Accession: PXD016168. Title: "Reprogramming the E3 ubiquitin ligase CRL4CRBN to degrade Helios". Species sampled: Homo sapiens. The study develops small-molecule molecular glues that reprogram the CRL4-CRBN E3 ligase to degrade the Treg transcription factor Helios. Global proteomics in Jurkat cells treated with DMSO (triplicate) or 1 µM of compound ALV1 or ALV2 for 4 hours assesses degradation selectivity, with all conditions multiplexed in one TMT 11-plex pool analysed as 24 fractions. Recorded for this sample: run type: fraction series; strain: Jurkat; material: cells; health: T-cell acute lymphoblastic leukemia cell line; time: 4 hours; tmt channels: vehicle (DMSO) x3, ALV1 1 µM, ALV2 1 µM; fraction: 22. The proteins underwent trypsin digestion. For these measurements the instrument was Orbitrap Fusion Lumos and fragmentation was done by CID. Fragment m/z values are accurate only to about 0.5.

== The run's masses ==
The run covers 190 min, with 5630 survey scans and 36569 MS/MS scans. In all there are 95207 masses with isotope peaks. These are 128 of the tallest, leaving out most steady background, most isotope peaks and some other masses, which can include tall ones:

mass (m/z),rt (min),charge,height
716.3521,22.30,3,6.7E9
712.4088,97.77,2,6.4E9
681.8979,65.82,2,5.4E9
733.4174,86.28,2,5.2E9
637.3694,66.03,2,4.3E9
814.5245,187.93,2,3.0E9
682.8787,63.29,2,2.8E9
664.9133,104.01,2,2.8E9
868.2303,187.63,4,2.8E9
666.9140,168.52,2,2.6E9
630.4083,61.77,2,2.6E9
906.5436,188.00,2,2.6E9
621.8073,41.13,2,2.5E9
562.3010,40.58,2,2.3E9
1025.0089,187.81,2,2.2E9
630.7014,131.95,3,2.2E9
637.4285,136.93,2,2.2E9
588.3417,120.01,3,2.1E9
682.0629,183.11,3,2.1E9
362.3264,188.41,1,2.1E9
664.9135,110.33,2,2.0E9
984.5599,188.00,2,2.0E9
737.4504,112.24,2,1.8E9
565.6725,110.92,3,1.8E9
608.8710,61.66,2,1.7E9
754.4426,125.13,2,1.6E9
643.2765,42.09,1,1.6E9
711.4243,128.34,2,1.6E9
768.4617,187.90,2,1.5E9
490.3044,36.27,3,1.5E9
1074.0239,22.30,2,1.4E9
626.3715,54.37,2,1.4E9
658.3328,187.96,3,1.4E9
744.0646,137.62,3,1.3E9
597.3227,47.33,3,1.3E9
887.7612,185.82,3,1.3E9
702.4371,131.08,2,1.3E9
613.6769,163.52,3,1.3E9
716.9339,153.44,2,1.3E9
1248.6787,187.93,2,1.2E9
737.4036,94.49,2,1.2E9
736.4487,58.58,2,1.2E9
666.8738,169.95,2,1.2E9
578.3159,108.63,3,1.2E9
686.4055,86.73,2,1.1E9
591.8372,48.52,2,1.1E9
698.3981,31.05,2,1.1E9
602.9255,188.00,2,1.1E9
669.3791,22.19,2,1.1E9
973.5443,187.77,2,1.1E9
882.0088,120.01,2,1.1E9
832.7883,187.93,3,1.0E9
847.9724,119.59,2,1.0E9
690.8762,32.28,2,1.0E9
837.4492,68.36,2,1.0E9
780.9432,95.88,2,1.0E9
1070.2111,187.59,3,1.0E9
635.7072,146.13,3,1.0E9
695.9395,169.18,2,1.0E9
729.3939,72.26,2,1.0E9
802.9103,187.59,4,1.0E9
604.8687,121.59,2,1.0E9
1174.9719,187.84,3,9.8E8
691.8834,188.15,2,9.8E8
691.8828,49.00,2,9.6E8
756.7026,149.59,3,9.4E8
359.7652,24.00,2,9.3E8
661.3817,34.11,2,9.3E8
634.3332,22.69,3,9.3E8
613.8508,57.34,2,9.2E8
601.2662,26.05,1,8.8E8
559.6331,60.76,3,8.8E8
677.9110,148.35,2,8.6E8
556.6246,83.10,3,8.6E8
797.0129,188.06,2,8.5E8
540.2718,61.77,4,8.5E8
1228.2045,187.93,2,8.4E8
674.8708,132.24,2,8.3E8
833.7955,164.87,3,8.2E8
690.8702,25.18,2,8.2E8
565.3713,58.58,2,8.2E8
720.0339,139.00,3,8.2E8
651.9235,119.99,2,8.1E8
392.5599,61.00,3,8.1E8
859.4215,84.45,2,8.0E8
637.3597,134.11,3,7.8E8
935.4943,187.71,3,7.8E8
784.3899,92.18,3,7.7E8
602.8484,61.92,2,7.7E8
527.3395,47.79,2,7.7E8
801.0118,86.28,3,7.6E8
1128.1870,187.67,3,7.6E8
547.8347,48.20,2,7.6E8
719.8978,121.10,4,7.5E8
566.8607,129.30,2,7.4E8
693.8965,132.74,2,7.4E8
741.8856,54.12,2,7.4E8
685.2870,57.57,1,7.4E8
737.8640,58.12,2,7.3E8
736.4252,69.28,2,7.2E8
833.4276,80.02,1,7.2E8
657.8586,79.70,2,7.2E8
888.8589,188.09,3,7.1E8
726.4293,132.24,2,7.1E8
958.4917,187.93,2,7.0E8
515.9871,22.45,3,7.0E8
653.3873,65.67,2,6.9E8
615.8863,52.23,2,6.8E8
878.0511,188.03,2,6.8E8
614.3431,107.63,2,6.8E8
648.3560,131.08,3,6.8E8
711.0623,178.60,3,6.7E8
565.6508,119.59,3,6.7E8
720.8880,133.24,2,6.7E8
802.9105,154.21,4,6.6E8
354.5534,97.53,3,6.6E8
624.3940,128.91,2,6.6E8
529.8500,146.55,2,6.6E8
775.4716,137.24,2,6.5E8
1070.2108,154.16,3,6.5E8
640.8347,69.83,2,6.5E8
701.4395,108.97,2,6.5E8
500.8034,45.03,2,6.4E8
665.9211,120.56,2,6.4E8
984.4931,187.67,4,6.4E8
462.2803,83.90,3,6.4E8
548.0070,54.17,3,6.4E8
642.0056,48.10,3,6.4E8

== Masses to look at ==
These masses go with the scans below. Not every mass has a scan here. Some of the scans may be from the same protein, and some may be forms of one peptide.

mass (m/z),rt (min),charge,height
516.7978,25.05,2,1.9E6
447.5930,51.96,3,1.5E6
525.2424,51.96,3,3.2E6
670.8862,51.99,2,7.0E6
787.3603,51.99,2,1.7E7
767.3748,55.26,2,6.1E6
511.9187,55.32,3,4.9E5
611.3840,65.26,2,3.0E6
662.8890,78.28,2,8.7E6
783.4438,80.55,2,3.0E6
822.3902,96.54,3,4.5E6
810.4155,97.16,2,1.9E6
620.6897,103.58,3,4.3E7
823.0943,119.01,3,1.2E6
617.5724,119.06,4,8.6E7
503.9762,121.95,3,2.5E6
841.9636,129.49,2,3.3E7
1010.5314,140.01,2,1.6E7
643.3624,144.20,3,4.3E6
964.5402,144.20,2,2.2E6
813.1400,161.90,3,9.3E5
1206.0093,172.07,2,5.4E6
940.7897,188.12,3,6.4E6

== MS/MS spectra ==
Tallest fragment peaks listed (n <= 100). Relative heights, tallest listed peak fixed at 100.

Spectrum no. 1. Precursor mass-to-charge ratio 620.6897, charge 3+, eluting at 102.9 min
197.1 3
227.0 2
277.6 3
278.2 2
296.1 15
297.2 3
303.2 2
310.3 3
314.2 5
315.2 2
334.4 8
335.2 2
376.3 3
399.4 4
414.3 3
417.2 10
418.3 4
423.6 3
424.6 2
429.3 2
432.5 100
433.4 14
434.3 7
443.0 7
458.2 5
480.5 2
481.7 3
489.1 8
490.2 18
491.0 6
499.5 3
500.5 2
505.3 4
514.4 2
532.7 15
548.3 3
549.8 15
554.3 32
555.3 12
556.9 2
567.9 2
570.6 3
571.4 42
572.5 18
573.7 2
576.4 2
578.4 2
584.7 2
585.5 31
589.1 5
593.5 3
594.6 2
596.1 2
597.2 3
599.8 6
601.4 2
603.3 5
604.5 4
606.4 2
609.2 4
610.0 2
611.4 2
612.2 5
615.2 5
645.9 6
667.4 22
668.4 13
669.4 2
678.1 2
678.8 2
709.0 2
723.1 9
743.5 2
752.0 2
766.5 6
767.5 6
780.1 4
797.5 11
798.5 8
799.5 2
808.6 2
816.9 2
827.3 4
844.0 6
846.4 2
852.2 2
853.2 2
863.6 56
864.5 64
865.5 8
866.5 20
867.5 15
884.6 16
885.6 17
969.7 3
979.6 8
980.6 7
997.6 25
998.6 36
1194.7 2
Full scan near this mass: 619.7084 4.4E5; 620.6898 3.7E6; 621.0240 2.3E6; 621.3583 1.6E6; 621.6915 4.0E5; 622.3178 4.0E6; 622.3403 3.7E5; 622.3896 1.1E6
Suggested sequence: (tmt)-EVLPESLPVLHNQR (0.99)
From: HAUS augmin-like complex subunit 6 (HAUS6, Q7Z4H7)
Assignments: 417.2 y3 | 554.3 y4 | 667.4 y5 | 766.5 y6 | 863.6 y7 | 432.5 y7²⁺ | 489.1 y8²⁺ | 532.7 y9²⁺ | 458.2 b2 | 571.4 b3 | 797.5 b5 | 884.6 b6 | 997.6 b7 | 866.5 b6-H2O | 979.6 b7-H2O | 490.2 b7-H2O²⁺ | 555.3 y4 M+1 | 572.5 b3 M+1

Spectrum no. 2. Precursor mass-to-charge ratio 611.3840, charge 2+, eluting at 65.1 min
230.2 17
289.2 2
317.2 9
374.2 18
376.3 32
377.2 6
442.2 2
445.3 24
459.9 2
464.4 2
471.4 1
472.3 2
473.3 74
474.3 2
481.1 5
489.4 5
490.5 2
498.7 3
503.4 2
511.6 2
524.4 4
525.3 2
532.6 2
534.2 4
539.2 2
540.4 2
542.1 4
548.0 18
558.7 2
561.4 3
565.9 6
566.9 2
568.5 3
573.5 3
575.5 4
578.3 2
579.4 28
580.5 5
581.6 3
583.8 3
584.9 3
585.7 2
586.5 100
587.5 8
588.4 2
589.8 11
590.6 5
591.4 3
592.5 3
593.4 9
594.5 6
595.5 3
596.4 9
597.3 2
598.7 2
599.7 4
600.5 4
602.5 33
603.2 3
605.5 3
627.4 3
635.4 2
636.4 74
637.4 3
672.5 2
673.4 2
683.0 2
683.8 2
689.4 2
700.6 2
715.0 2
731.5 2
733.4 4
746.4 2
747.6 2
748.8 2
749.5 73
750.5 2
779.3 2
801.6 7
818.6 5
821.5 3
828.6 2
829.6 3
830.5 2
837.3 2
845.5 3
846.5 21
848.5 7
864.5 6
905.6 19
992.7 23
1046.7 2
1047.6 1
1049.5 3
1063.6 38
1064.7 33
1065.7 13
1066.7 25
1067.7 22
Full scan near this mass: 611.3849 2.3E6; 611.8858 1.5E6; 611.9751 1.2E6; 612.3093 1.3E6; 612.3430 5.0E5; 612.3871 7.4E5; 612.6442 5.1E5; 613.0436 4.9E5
Suggested sequence: (tmt)-SGVYPLK(tmt) (0.99)
From: Zinc finger protein 430 (ZNF430, Q9H8G1)
Assignments: 376.3 y1 | 489.4 y2 | 586.5 y3 | 749.5 y4 | 848.5 y5 | 905.6 y6 | 317.2 b1 | 374.2 b2 | 473.3 b3 | 636.4 b4 | 733.4 b5 | 846.5 b6 | 568.5 y3-H2O | 289.2 a1 | 445.3 a3 | 602.5 parent-H2O²⁺ | 377.2 y1 M+1 | 474.3 b3 M+1 | 490.5 y2 M+1 | 587.5 y3 M+1 | 637.4 b4 M+1 | 750.5 y4 M+1

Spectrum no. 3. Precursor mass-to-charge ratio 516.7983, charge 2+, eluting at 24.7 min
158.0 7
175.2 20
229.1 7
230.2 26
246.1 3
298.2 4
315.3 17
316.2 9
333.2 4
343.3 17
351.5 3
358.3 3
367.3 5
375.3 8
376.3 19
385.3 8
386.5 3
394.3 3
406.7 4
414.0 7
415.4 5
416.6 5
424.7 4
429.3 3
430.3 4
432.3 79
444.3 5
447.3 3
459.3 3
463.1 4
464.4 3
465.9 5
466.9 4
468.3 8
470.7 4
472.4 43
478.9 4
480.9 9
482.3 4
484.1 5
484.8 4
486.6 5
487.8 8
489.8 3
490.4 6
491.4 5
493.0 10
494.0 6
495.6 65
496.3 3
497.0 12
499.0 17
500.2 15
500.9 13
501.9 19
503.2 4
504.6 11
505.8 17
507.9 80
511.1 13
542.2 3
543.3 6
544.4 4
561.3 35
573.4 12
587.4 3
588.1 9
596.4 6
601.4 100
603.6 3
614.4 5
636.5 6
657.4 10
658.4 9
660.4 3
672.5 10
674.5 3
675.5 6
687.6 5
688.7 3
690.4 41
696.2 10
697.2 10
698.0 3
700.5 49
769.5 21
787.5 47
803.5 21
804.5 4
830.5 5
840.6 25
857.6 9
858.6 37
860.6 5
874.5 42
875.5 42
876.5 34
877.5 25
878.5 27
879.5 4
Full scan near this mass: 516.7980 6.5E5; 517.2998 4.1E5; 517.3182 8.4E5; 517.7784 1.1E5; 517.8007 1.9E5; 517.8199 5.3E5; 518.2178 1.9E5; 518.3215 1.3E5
Suggested sequence: (tmt)-IEEVSAR (0.99)
From: DNA ligase 1 (LIG1, P18858)
Assignments: 175.2 y1 | 333.2 y3 | 432.3 y4 | 561.3 y5 | 690.4 y6 | 343.3 b1 | 472.4 b2 | 601.4 b3 | 700.5 b4 | 787.5 b5 | 858.6 b6 | 229.1 y2-NH3 | 543.3 y5-H2O | 769.5 b5-H2O | 840.6 b6-H2O | 315.3 a1 | 444.3 a2 | 573.4 a3 | 507.9 parent-H2O²⁺

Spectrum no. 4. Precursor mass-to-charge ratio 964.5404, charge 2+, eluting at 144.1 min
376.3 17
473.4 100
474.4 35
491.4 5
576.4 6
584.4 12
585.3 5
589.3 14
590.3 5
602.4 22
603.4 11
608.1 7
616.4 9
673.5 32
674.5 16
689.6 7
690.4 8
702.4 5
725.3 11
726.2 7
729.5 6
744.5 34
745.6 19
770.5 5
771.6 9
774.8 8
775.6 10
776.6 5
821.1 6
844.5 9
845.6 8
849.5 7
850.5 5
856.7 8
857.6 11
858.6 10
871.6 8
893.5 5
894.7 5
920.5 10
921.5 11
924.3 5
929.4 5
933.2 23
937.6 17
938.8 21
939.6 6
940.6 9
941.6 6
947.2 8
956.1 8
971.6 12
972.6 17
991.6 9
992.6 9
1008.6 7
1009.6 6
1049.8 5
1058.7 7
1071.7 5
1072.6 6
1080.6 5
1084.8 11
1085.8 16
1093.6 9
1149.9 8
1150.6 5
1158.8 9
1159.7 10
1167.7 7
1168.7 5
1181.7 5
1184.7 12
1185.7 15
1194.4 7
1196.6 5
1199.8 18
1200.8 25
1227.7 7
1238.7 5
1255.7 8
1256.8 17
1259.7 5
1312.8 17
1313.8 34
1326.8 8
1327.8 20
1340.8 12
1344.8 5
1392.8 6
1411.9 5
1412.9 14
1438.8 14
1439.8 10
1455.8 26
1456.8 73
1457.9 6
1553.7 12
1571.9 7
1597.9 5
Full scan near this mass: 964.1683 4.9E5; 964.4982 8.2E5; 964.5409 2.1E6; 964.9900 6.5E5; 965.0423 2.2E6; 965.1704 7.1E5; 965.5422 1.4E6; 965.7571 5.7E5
Suggested sequence: M(ox)IAGQVLDINLAAEPK(tmt) (0.99)
From: Heterogeneous nuclear ribonucleoproteins C1/C2 (HNRNPC, P07910)
Assignments: 376.3 y1 | 473.4 y2 | 602.4 y3 | 673.5 y4 | 744.5 y5 | 857.6 y6 | 971.6 y7 | 1084.8 y8 | 1199.8 y9 | 1312.8 y10 | 1411.9 y11 | 770.5 y12²⁺ | 616.4 b6 | 729.5 b7 | 844.5 b8 | 1071.7 b10 | 1184.7 b11 | 1255.7 b12 | 1326.8 b13 | 1455.8 b14 | 584.4 y3-H2O | 1181.7 y9-H2O | 940.6 b9-NH3 | 1167.7 b11-NH3 | 1238.7 b12-NH3 | 1438.8 b14-NH3 | 1227.7 a12 | 474.4 y2 M+1 | 603.4 y3 M+1 | 674.5 y4 M+1 | 745.6 y5 M+1 | 941.6 b9-NH3 M+1 | 1168.7 b11-NH3 M+1 | 1439.8 b14-NH3 M+1

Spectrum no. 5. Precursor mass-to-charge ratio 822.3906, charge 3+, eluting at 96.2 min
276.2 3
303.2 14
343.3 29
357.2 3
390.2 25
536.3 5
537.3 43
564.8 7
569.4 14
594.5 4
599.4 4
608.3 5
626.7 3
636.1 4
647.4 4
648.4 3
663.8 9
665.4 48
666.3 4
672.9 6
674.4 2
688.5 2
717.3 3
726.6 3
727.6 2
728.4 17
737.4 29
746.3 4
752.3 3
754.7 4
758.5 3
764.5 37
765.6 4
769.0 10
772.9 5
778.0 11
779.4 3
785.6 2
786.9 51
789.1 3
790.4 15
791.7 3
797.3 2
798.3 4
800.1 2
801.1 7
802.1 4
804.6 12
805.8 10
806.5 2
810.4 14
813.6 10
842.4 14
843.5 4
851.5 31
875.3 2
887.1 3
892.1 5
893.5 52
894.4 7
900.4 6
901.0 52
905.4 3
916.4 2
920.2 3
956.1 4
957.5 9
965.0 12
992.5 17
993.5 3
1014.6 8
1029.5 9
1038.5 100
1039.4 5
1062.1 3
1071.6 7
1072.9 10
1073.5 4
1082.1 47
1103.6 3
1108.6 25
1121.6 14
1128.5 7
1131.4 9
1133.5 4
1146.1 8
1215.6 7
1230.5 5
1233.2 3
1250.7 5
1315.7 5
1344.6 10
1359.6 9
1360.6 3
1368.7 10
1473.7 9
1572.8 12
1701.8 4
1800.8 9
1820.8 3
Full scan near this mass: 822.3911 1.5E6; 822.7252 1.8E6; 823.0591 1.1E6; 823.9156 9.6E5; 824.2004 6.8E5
Suggested sequence: (tmt)-LPEGC(cam)GGGGGGSEEVEVQFSAGR (0.99)
From: Carnosine N-methyltransferase (CARNMT1, Q8N4J0)
Assignments: 303.2 y3 | 390.2 y4 | 537.3 y5 | 665.4 y6 | 764.5 y7 | 893.5 y8 | 992.5 y9 | 1121.6 y10 | 1250.7 y11 | 726.6 y14²⁺ | 1062.1 y22²⁺ | 343.3 b1 | 569.4 b3 | 900.4 b7 | 957.5 b8 | 1014.6 b9 | 1071.6 b10 | 1128.5 b11 | 564.8 b11²⁺ | 1215.6 b12 | 1344.6 b13 | 672.9 b13²⁺ | 1473.7 b14 | 737.4 b14²⁺ | 1572.8 b15 | 786.9 b15²⁺ | 1701.8 b16 | 851.5 b16²⁺ | 1800.8 b17 | 901.0 b17²⁺ | 965.0 b18²⁺ | 1038.5 b19²⁺ | 1082.1 b20²⁺ | 1146.1 b22²⁺ | 647.4 y6-H2O | 1103.6 y10-H2O | 599.4 b12-H2O²⁺ | 663.8 b13-H2O²⁺ | 728.4 b14-H2O²⁺ | 778.0 b15-H2O²⁺ | 842.4 b16-H2O²⁺ | 892.1 b17-H2O²⁺ | 956.1 b18-H2O²⁺ | 1029.5 b19-H2O²⁺ | 1108.6 b21-H2O²⁺ | 758.5 a5 | 666.3 y6 M+1 | 765.6 y7 M+1 | 894.4 y8 M+1 | 993.5 y9 M+1

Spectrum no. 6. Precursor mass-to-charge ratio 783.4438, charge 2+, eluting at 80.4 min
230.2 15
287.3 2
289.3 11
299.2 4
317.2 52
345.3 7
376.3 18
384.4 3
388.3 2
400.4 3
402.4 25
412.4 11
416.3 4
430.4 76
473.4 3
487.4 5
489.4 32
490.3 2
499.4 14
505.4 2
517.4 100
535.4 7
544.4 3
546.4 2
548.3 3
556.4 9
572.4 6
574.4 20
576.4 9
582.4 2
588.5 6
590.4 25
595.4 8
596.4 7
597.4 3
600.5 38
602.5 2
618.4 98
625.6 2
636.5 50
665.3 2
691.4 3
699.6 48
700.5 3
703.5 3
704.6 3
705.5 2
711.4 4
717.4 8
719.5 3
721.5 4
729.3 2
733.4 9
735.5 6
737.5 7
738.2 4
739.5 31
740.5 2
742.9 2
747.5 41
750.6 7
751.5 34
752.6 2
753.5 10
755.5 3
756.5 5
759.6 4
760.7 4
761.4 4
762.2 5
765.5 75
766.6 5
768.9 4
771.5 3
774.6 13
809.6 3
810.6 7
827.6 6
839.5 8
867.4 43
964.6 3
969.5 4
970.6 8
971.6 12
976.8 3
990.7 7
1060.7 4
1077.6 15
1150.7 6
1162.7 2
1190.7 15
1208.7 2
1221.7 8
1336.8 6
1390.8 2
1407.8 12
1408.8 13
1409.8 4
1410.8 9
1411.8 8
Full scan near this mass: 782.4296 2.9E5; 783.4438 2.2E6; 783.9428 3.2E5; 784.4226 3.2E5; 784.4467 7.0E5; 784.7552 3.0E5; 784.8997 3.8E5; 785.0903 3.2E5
Suggested sequence: (tmt)-DAC(cam)YQPIIK(tmt) (0.99)
From: Carnosine N-methyltransferase (CARNMT1, Q8N4J0)
Assignments: 376.3 y1 | 489.4 y2 | 602.5 y3 | 699.6 y4 | 827.6 y5 | 990.7 y6 | 1150.7 y7 | 1221.7 y8 | 345.3 b1 | 416.3 b2 | 576.4 b3 | 739.5 b4 | 867.4 b5 | 964.6 b6 | 1077.6 b7 | 1190.7 b8 | 809.6 y5-H2O | 810.6 y5-NH3 | 721.5 b4-H2O | 317.2 a1 | 388.3 a2 | 548.3 a3 | 711.4 a4 | 839.5 a5 | 1162.7 a8 | 774.6 parent-H2O²⁺ | 490.3 y2 M+1 | 700.5 y4 M+1 | 740.5 b4 M+1

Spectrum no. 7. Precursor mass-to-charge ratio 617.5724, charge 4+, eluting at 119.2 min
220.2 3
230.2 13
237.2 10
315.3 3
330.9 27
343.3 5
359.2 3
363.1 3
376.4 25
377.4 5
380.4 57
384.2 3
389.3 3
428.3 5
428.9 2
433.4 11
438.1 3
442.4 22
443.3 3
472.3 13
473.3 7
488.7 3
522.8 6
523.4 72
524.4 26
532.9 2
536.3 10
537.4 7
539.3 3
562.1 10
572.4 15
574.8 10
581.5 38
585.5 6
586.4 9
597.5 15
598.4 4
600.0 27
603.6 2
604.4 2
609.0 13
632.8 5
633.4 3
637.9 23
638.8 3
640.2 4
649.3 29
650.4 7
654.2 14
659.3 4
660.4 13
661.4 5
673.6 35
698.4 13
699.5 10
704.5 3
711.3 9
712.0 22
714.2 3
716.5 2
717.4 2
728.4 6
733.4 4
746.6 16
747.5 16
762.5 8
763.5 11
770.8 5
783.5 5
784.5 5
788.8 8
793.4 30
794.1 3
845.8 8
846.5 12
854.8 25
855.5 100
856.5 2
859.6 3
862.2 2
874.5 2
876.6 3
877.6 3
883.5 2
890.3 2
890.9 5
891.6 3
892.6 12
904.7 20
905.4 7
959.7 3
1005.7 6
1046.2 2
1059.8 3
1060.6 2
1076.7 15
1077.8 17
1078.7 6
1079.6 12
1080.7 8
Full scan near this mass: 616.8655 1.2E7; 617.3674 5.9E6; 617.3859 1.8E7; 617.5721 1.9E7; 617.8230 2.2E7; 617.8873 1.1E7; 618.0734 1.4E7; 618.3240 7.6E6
Suggested sequence: (tmt)-VNESSHYDLAFTDVHFK(tmt) (0.99)
From: Tripeptidyl-peptidase 2 (TPP2, P29144)
Assignments: 376.4 y1 | 523.4 y2 | 660.4 y3 | 330.9 y3²⁺ | 380.4 y4²⁺ | 874.5 y5 | 562.1 y7²⁺ | 597.5 y8²⁺ | 654.2 y9²⁺ | 793.4 y11²⁺ | 572.4 b3 | 659.3 b4 | 746.6 b5 | 883.5 b6 | 442.4 b6²⁺ | 581.5 b8²⁺ | 637.9 b9²⁺ | 673.6 b10²⁺ | 904.7 b14²⁺ | 649.3 b15³⁺ | 728.4 b5-H2O | 377.4 y1 M+1 | 524.4 y2 M+1 | 661.4 y3 M+1

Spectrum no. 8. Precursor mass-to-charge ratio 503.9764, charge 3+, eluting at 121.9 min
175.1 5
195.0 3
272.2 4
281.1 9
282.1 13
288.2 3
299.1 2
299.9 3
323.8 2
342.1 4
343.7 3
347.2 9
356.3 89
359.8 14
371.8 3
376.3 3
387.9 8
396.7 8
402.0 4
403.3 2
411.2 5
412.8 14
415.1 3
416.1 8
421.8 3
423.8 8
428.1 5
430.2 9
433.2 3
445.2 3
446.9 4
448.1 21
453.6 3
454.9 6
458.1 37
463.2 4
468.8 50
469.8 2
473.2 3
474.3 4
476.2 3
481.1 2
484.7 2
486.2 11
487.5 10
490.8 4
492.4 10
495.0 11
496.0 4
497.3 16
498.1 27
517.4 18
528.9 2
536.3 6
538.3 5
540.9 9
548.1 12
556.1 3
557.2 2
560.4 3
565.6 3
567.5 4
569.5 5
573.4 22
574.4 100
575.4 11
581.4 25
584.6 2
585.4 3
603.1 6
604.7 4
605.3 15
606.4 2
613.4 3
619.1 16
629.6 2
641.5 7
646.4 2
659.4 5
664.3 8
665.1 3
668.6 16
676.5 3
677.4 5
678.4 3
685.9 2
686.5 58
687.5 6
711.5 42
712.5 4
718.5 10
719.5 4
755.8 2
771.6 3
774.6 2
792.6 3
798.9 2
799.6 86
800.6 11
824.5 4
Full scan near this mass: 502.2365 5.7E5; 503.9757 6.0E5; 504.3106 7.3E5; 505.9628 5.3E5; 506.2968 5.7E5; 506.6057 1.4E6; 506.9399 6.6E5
Suggested sequence: (tmt)-LMVLIHGSGVVR (0.99)
From: Cotranscriptional regulator ARB2A (ARB2A, Q8WUF8)
Assignments: 175.1 y1 | 430.2 y4 | 517.4 y5 | 574.4 y6 | 711.5 y7 | 356.3 y7²⁺ | 824.5 y8 | 412.8 y8²⁺ | 474.3 b2 | 573.4 b3 | 686.5 b4 | 799.6 b5 | 468.8 b6²⁺ | 497.3 b7²⁺ | 540.9 b8²⁺ | 619.1 b10²⁺ | 668.6 b11²⁺ or b4-H2O | 575.4 y6 M+1 | 687.5 b4 M+1 | 712.5 y7 M+1 | 800.6 b5 M+1

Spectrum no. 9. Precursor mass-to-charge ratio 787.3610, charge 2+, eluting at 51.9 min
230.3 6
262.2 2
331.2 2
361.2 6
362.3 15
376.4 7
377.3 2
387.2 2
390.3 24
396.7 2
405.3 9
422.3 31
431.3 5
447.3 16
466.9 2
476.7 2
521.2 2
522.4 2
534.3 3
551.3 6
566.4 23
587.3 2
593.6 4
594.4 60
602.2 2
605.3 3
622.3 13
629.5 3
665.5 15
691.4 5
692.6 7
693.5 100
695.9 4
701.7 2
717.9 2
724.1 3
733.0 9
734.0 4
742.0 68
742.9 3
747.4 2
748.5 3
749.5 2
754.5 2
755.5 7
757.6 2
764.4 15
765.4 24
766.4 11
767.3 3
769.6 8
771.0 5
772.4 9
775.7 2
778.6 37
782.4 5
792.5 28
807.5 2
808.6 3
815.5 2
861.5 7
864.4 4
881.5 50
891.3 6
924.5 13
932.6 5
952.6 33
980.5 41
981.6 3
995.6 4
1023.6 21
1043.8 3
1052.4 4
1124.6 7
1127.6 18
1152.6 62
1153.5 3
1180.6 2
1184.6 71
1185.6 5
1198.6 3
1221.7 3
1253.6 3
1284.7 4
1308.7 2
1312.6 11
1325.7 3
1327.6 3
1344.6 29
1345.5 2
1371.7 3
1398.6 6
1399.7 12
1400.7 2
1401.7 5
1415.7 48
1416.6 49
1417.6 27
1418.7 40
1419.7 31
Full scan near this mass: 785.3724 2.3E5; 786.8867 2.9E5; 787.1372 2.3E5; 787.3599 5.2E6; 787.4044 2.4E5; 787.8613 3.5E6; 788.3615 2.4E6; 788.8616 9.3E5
Suggested sequence: (tmt)-C(cam)GFVVC(cam)AEC(cam)SR (0.99)
From: Pleckstrin homology domain-containing family F member 1 (PLEKHF1, Q96S99)
Assignments: 262.2 y2 | 422.3 y3 | 551.3 y4 | 622.3 y5 | 782.4 y6 | 881.5 y7 | 980.5 y8 | 1127.6 y9 | 1184.6 y10 | 390.3 b1 | 447.3 b2 | 594.4 b3 | 693.5 b4 | 792.5 b5 | 952.6 b6 | 1023.6 b7 | 1152.6 b8 | 1312.6 b9 | 1399.7 b10 | 405.3 y3-NH3 | 534.3 y4-NH3 | 605.3 y5-NH3 | 765.4 y6-NH3 | 864.4 y7-NH3 | 362.3 a1 | 566.4 a3 | 665.5 a4 | 924.5 a6 | 995.6 a7 | 1124.6 a8 | 1371.7 a10 | 764.4 y6-H2O or a5 | 778.6 parent-H2O²⁺ | 766.4 y6-NH3 M+1 | 981.6 y8 M+1 | 1153.5 b8 M+1 | 1185.6 y10 M+1 | 1400.7 b10 M+1

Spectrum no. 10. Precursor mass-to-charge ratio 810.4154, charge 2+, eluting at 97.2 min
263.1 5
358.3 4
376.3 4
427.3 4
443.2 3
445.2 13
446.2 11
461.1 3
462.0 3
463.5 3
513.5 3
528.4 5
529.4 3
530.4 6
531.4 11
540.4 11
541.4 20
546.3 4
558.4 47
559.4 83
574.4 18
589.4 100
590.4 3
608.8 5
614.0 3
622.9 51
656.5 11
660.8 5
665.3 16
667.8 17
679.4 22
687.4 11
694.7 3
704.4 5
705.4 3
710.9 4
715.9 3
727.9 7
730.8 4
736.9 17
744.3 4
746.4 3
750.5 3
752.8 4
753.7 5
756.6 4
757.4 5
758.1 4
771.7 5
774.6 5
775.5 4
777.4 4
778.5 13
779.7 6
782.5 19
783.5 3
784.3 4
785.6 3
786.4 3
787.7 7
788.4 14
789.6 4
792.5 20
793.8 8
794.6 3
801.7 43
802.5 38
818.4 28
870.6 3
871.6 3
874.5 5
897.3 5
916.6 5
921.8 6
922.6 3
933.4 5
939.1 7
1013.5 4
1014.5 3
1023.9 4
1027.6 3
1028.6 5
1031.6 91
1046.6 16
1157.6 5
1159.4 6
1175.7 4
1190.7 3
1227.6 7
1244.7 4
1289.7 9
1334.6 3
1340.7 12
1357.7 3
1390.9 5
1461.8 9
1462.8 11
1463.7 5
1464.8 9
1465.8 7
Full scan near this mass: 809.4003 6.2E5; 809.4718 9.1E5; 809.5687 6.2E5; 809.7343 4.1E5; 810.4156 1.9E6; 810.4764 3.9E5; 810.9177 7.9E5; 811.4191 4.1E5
Suggested sequence: (tmt)-TNEIDNDGRIPF (0.99)
From: Ankyrin repeat domain-containing protein 50 (ANKRD50, Q9ULJ7)
Assignments: 263.1 y2 | 376.3 y3 | 589.4 y5 | 704.4 y6 | 818.4 y7 | 933.4 y8 | 1046.6 y9 | 1289.7 y11 | 445.2 b2 | 574.4 b3 | 687.4 b4 | 916.6 b6 | 1031.6 b7 | 1244.7 b9 | 622.9 b9²⁺ | 1357.7 b10 | 679.4 b10²⁺ | 358.3 y3-H2O | 1028.6 y9-H2O | 1157.6 y10-H2O | 427.3 b2-H2O | 1013.5 b7-H2O | 1227.6 b9-NH3 | 1340.7 b10-NH3 | 546.3 a3 | 801.7 parent-H2O²⁺ | 590.4 y5 M+1

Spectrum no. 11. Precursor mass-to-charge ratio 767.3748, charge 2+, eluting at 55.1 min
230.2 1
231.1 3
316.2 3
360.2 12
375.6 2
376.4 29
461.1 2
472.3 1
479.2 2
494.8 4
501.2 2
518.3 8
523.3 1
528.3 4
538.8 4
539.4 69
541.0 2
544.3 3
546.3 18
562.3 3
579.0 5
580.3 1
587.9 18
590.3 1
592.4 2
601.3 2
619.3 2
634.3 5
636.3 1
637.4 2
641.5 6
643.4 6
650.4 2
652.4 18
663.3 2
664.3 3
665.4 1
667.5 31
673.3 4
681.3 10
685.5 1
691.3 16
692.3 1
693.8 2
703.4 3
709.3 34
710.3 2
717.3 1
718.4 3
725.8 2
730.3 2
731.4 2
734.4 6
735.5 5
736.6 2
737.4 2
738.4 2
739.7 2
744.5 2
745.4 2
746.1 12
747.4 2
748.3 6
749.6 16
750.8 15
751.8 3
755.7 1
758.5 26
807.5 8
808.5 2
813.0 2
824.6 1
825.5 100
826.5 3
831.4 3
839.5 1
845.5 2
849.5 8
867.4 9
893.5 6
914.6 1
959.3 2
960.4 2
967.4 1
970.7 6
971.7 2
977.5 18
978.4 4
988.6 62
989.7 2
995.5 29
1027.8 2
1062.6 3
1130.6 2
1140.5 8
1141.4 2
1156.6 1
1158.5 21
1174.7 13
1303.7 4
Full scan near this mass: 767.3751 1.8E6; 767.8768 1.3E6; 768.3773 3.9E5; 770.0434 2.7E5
Suggested sequence: TEEWYGTQYK(tmt) (0.99)
From: Insulin-degrading enzyme (IDE, P14735)
Assignments: 376.4 y1 | 539.4 y2 | 667.5 y3 | 825.5 y5 | 988.6 y6 | 494.8 y6²⁺ | 1174.7 y7 | 587.9 y7²⁺ | 1303.7 y8 | 652.4 y8²⁺ | 231.1 b2 | 360.2 b3 | 546.3 b4 | 709.3 b5 | 867.4 b7 | 995.5 b8 | 1158.5 b9 | 807.5 y5-H2O | 528.3 b4-H2O | 691.3 b5-H2O | 748.3 b6-H2O | 849.5 b7-H2O | 977.5 b8-H2O | 1140.5 b9-H2O | 518.3 a4 | 681.3 a5 | 738.4 a6 | 758.5 parent-H2O²⁺ | 692.3 b5-H2O M+1 | 710.3 b5 M+1 | 826.5 y5 M+1 | 989.7 y6 M+1 | 1141.4 b9-H2O M+1

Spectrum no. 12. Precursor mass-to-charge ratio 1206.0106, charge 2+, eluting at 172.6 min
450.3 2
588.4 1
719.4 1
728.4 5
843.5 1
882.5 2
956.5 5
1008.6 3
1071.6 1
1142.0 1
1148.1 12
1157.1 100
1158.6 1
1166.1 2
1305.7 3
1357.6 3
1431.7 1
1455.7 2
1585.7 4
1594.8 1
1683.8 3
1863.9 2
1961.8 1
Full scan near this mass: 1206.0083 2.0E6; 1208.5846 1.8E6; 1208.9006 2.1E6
Suggested sequence: (tmt)-SAAEMYGS(ph)SFDLDYDFQR (0.90); alternatively (tmt)-SAAEMYGSS(ph)FDLDYDFQR (0.05)
From: a variant or close relative of Heterogeneous nuclear ribonucleoproteins C1/C2 (HNRNPC, P07910)
Assignments (top candidate): 450.3 y3 | 728.4 y5 | 843.5 y6 | 956.5 y7 | 1071.6 y8 | 1305.7 y10 | 588.4 b4 | 719.4 b5 | 882.5 b6 | 1683.8 b13 | 1961.8 b15 | 1431.7 y12-H3PO4 | 1594.8 y13-H3PO4 | 1008.6 b8-H3PO4 | 1357.6 b11-H3PO4 | 1585.7 b13-H3PO4 | 1863.9 b15-H3PO4 | 1157.1 parent-H3PO4²⁺

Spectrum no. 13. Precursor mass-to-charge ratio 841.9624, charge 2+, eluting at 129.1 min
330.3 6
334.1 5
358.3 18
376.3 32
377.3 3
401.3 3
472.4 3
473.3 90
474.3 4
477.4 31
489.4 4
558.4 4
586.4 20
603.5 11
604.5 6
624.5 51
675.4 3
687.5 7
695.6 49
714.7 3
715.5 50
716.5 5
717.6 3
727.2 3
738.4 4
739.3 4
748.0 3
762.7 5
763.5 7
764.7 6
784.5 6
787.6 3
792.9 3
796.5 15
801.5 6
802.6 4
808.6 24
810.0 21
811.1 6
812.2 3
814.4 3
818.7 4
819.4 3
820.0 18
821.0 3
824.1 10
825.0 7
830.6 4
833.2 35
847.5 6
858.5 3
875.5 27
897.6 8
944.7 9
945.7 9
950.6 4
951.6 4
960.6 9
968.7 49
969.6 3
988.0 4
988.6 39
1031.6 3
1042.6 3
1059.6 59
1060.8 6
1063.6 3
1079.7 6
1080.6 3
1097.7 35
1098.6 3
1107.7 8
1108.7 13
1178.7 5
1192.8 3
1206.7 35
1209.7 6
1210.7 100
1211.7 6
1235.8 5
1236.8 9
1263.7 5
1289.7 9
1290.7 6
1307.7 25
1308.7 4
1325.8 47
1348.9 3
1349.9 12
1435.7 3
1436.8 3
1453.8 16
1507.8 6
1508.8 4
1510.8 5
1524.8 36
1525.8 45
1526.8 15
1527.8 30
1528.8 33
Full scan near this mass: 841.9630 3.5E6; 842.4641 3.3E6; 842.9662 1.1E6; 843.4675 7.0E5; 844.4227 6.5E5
Suggested sequence: (tmt)-QDLEC(cam)LAFTK(tmt) (0.99)
From: HAUS augmin-like complex subunit 6 (HAUS6, Q7Z4H7)
Assignments: 376.3 y1 | 477.4 y2 | 624.5 y3 | 695.6 y4 | 808.6 y5 | 968.7 y6 | 1097.7 y7 | 1210.7 y8 | 1325.8 y9 | 358.3 b1 | 473.3 b2 | 586.4 b3 | 715.5 b4 | 875.5 b5 | 988.6 b6 | 1059.6 b7 | 1206.7 b8 | 1307.7 b9 | 950.6 y6-H2O | 951.6 y6-NH3 | 1079.7 y7-H2O | 1192.8 y8-H2O | 858.5 b5-NH3 | 1042.6 b7-NH3 | 1289.7 b9-H2O | 330.3 a1 | 558.4 a3 | 687.5 a4 | 847.5 a5 | 960.6 a6 | 1031.6 a7 | 1178.7 a8 | 833.2 parent-H2O²⁺ | 377.3 y1 M+1 | 474.3 b2 M+1 | 716.5 b4 M+1 | 969.6 y6 M+1 | 1060.8 b7 M+1 | 1098.6 y7 M+1 | 1211.7 y8 M+1

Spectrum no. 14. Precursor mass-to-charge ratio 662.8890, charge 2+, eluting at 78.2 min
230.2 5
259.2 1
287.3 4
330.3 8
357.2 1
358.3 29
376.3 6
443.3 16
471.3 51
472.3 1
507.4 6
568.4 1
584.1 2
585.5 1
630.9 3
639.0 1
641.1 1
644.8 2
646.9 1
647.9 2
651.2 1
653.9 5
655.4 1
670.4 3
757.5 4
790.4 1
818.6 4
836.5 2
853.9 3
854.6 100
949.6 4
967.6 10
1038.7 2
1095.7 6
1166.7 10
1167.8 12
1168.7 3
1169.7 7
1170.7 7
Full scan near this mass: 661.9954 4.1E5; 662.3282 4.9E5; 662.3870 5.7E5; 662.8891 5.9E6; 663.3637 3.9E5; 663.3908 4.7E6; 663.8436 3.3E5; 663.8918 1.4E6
Suggested sequence: (tmt)-GAIPSYMK(tmt) (0.99)
From: Serine/threonine-protein kinase 38 (STK38, Q15208)
Assignments: 376.3 y1 | 507.4 y2 | 670.4 y3 | 757.5 y4 | 854.6 y5 | 967.6 y6 | 1038.7 y7 | 287.3 b1 | 358.3 b2 | 471.3 b3 | 568.4 b4 | 818.6 b6 | 836.5 y5-H2O | 330.3 a2 | 443.3 a3 | 653.9 parent-H2O²⁺ | 472.3 b3 M+1

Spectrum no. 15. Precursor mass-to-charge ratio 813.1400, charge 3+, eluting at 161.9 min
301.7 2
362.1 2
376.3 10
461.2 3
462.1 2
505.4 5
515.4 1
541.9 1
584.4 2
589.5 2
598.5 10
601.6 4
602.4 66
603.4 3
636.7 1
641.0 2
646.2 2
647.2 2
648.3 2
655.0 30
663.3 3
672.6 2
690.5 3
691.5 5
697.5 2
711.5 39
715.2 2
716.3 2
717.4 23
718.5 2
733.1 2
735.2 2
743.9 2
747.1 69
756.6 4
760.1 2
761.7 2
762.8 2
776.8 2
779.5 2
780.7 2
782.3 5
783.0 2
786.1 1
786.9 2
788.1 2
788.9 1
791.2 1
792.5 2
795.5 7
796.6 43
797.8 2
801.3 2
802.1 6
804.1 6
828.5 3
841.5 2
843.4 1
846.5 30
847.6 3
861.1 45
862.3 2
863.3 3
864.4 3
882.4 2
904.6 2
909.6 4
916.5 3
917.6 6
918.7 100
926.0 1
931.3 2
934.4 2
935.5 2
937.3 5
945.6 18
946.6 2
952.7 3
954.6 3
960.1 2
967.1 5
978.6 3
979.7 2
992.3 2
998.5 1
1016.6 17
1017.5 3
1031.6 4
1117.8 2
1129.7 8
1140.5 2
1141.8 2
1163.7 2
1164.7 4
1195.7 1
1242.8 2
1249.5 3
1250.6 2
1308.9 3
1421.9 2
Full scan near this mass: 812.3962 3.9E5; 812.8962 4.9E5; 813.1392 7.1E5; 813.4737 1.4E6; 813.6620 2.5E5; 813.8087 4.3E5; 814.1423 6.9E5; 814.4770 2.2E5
Suggested sequence: (tmt)-REQIPAGTLLLAVEDPEK(tmt) (0.99)
From: L-fucose kinase (FCSK, Q8N0W3)
Assignments: 376.3 y1 | 505.4 y2 | 602.4 y3 | 717.4 y4 | 846.5 y5 | 945.6 y6 | 1016.6 y7 | 1129.7 y8 | 1242.8 y9 | 756.6 b4 | 598.5 b9²⁺ | 1308.9 b10 | 655.0 b10²⁺ | 1421.9 b11 | 711.5 b11²⁺ | 747.1 b12²⁺ | 796.6 b13²⁺ | 861.1 b14²⁺ | 918.7 b15²⁺ | 967.1 b16²⁺ | 1031.6 b17²⁺ | 584.4 y3-H2O | 828.5 y5-H2O | 603.4 y3 M+1 | 718.5 y4 M+1 | 847.6 y5 M+1 | 946.6 y6 M+1 | 1017.5 y7 M+1

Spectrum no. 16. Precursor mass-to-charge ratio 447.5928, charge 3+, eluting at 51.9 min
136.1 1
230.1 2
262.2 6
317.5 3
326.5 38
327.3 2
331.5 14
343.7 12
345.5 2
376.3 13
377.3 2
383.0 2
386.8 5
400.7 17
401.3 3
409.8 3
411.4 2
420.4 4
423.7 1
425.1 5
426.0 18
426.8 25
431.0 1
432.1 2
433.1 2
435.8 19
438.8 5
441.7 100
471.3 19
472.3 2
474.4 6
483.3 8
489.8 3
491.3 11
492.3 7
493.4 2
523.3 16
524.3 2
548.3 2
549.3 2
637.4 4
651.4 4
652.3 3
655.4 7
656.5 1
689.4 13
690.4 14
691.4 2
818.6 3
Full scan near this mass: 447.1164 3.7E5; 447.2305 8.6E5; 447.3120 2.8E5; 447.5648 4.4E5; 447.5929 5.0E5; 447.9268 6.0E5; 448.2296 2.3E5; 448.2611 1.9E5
Against scan 14, this peptide measures about 15.99 Da heavier. Shared peaks include scan 14's b3, b6 and y1. Moved by the same mass: scan 14's y2 to 523.3.
Suggested sequence: (tmt)-GAIPSYM(ox)K(tmt) (0.99)
From: Serine/threonine-protein kinase 38 (STK38, Q15208)
Assignments: 376.3 y1 | 523.3 y2 | 262.2 y2²⁺ | 343.7 y3²⁺ | 435.8 y5²⁺ | 471.3 b3 | 655.4 b5 | 818.6 b6 | 409.8 b6²⁺ | 426.8 y5-H2O²⁺ | 637.4 b5-H2O | 400.7 b6-H2O²⁺ | 474.4 b7-H2O²⁺ | 483.3 b7²⁺ or y6-H2O²⁺ | 441.7 parent-H2O³⁺ | 377.3 y1 M+1 | 472.3 b3 M+1 | 524.3 y2 M+1 | 656.5 b5 M+1

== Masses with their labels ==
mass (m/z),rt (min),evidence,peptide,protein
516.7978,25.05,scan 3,(tmt)-IEEVSAR,LIG1
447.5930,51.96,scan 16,(tmt)-GAIPSYM(ox)K(tmt),STK38
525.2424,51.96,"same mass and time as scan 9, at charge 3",(tmt)-C(cam)GFVVC(cam)AEC(cam)SR,PLEKHF1
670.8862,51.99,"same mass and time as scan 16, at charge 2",(tmt)-GAIPSYM(ox)K(tmt),STK38
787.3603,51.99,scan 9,(tmt)-C(cam)GFVVC(cam)AEC(cam)SR,PLEKHF1
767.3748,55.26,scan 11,TEEWYGTQYK(tmt),IDE
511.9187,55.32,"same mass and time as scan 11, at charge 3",TEEWYGTQYK(tmt),IDE
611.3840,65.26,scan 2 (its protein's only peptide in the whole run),(tmt)-SGVYPLK(tmt),ZNF430 (rests on one peptide)
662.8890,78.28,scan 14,(tmt)-GAIPSYMK(tmt),STK38
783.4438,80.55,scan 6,(tmt)-DAC(cam)YQPIIK(tmt),CARNMT1
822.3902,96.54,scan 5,(tmt)-LPEGC(cam)GGGGGGSEEVEVQFSAGR,CARNMT1
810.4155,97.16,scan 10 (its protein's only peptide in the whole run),(tmt)-TNEIDNDGRIPF,ANKRD50 (rests on one peptide)
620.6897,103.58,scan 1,(tmt)-EVLPESLPVLHNQR,HAUS6
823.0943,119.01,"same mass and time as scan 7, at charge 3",(tmt)-VNESSHYDLAFTDVHFK(tmt),TPP2
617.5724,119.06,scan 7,(tmt)-VNESSHYDLAFTDVHFK(tmt),TPP2
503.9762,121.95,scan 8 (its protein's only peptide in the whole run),(tmt)-LMVLIHGSGVVR,ARB2A (rests on one peptide)
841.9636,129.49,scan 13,(tmt)-QDLEC(cam)LAFTK(tmt),HAUS6
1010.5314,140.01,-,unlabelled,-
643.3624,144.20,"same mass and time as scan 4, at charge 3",M(ox)IAGQVLDINLAAEPK(tmt),HNRNPC
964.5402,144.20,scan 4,M(ox)IAGQVLDINLAAEPK(tmt),HNRNPC
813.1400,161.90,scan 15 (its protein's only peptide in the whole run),(tmt)-REQIPAGTLLLAVEDPEK(tmt),FCSK (rests on one peptide)
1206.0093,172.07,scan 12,(tmt)-SAAEMYGS(ph)SFDLDYDFQR (site uncertain),a variant or close relative of HNRNPC
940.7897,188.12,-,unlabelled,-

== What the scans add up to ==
- Scans 1 and 13: 2 peptides of HAUS augmin-like complex subunit 6 (HAUS6, Q7Z4H7). These scans cover residues 619-632 and 695-704 of its 955 residues.
- Scans 4 and 12: 2 peptides of Heterogeneous nuclear ribonucleoproteins C1/C2 (HNRNPC, P07910) or of its close relatives.
- Scans 5 and 6: 2 peptides of Carnosine N-methyltransferase (CARNMT1, Q8N4J0). These scans cover residues 14-36 and 178-186 of its 409 residues.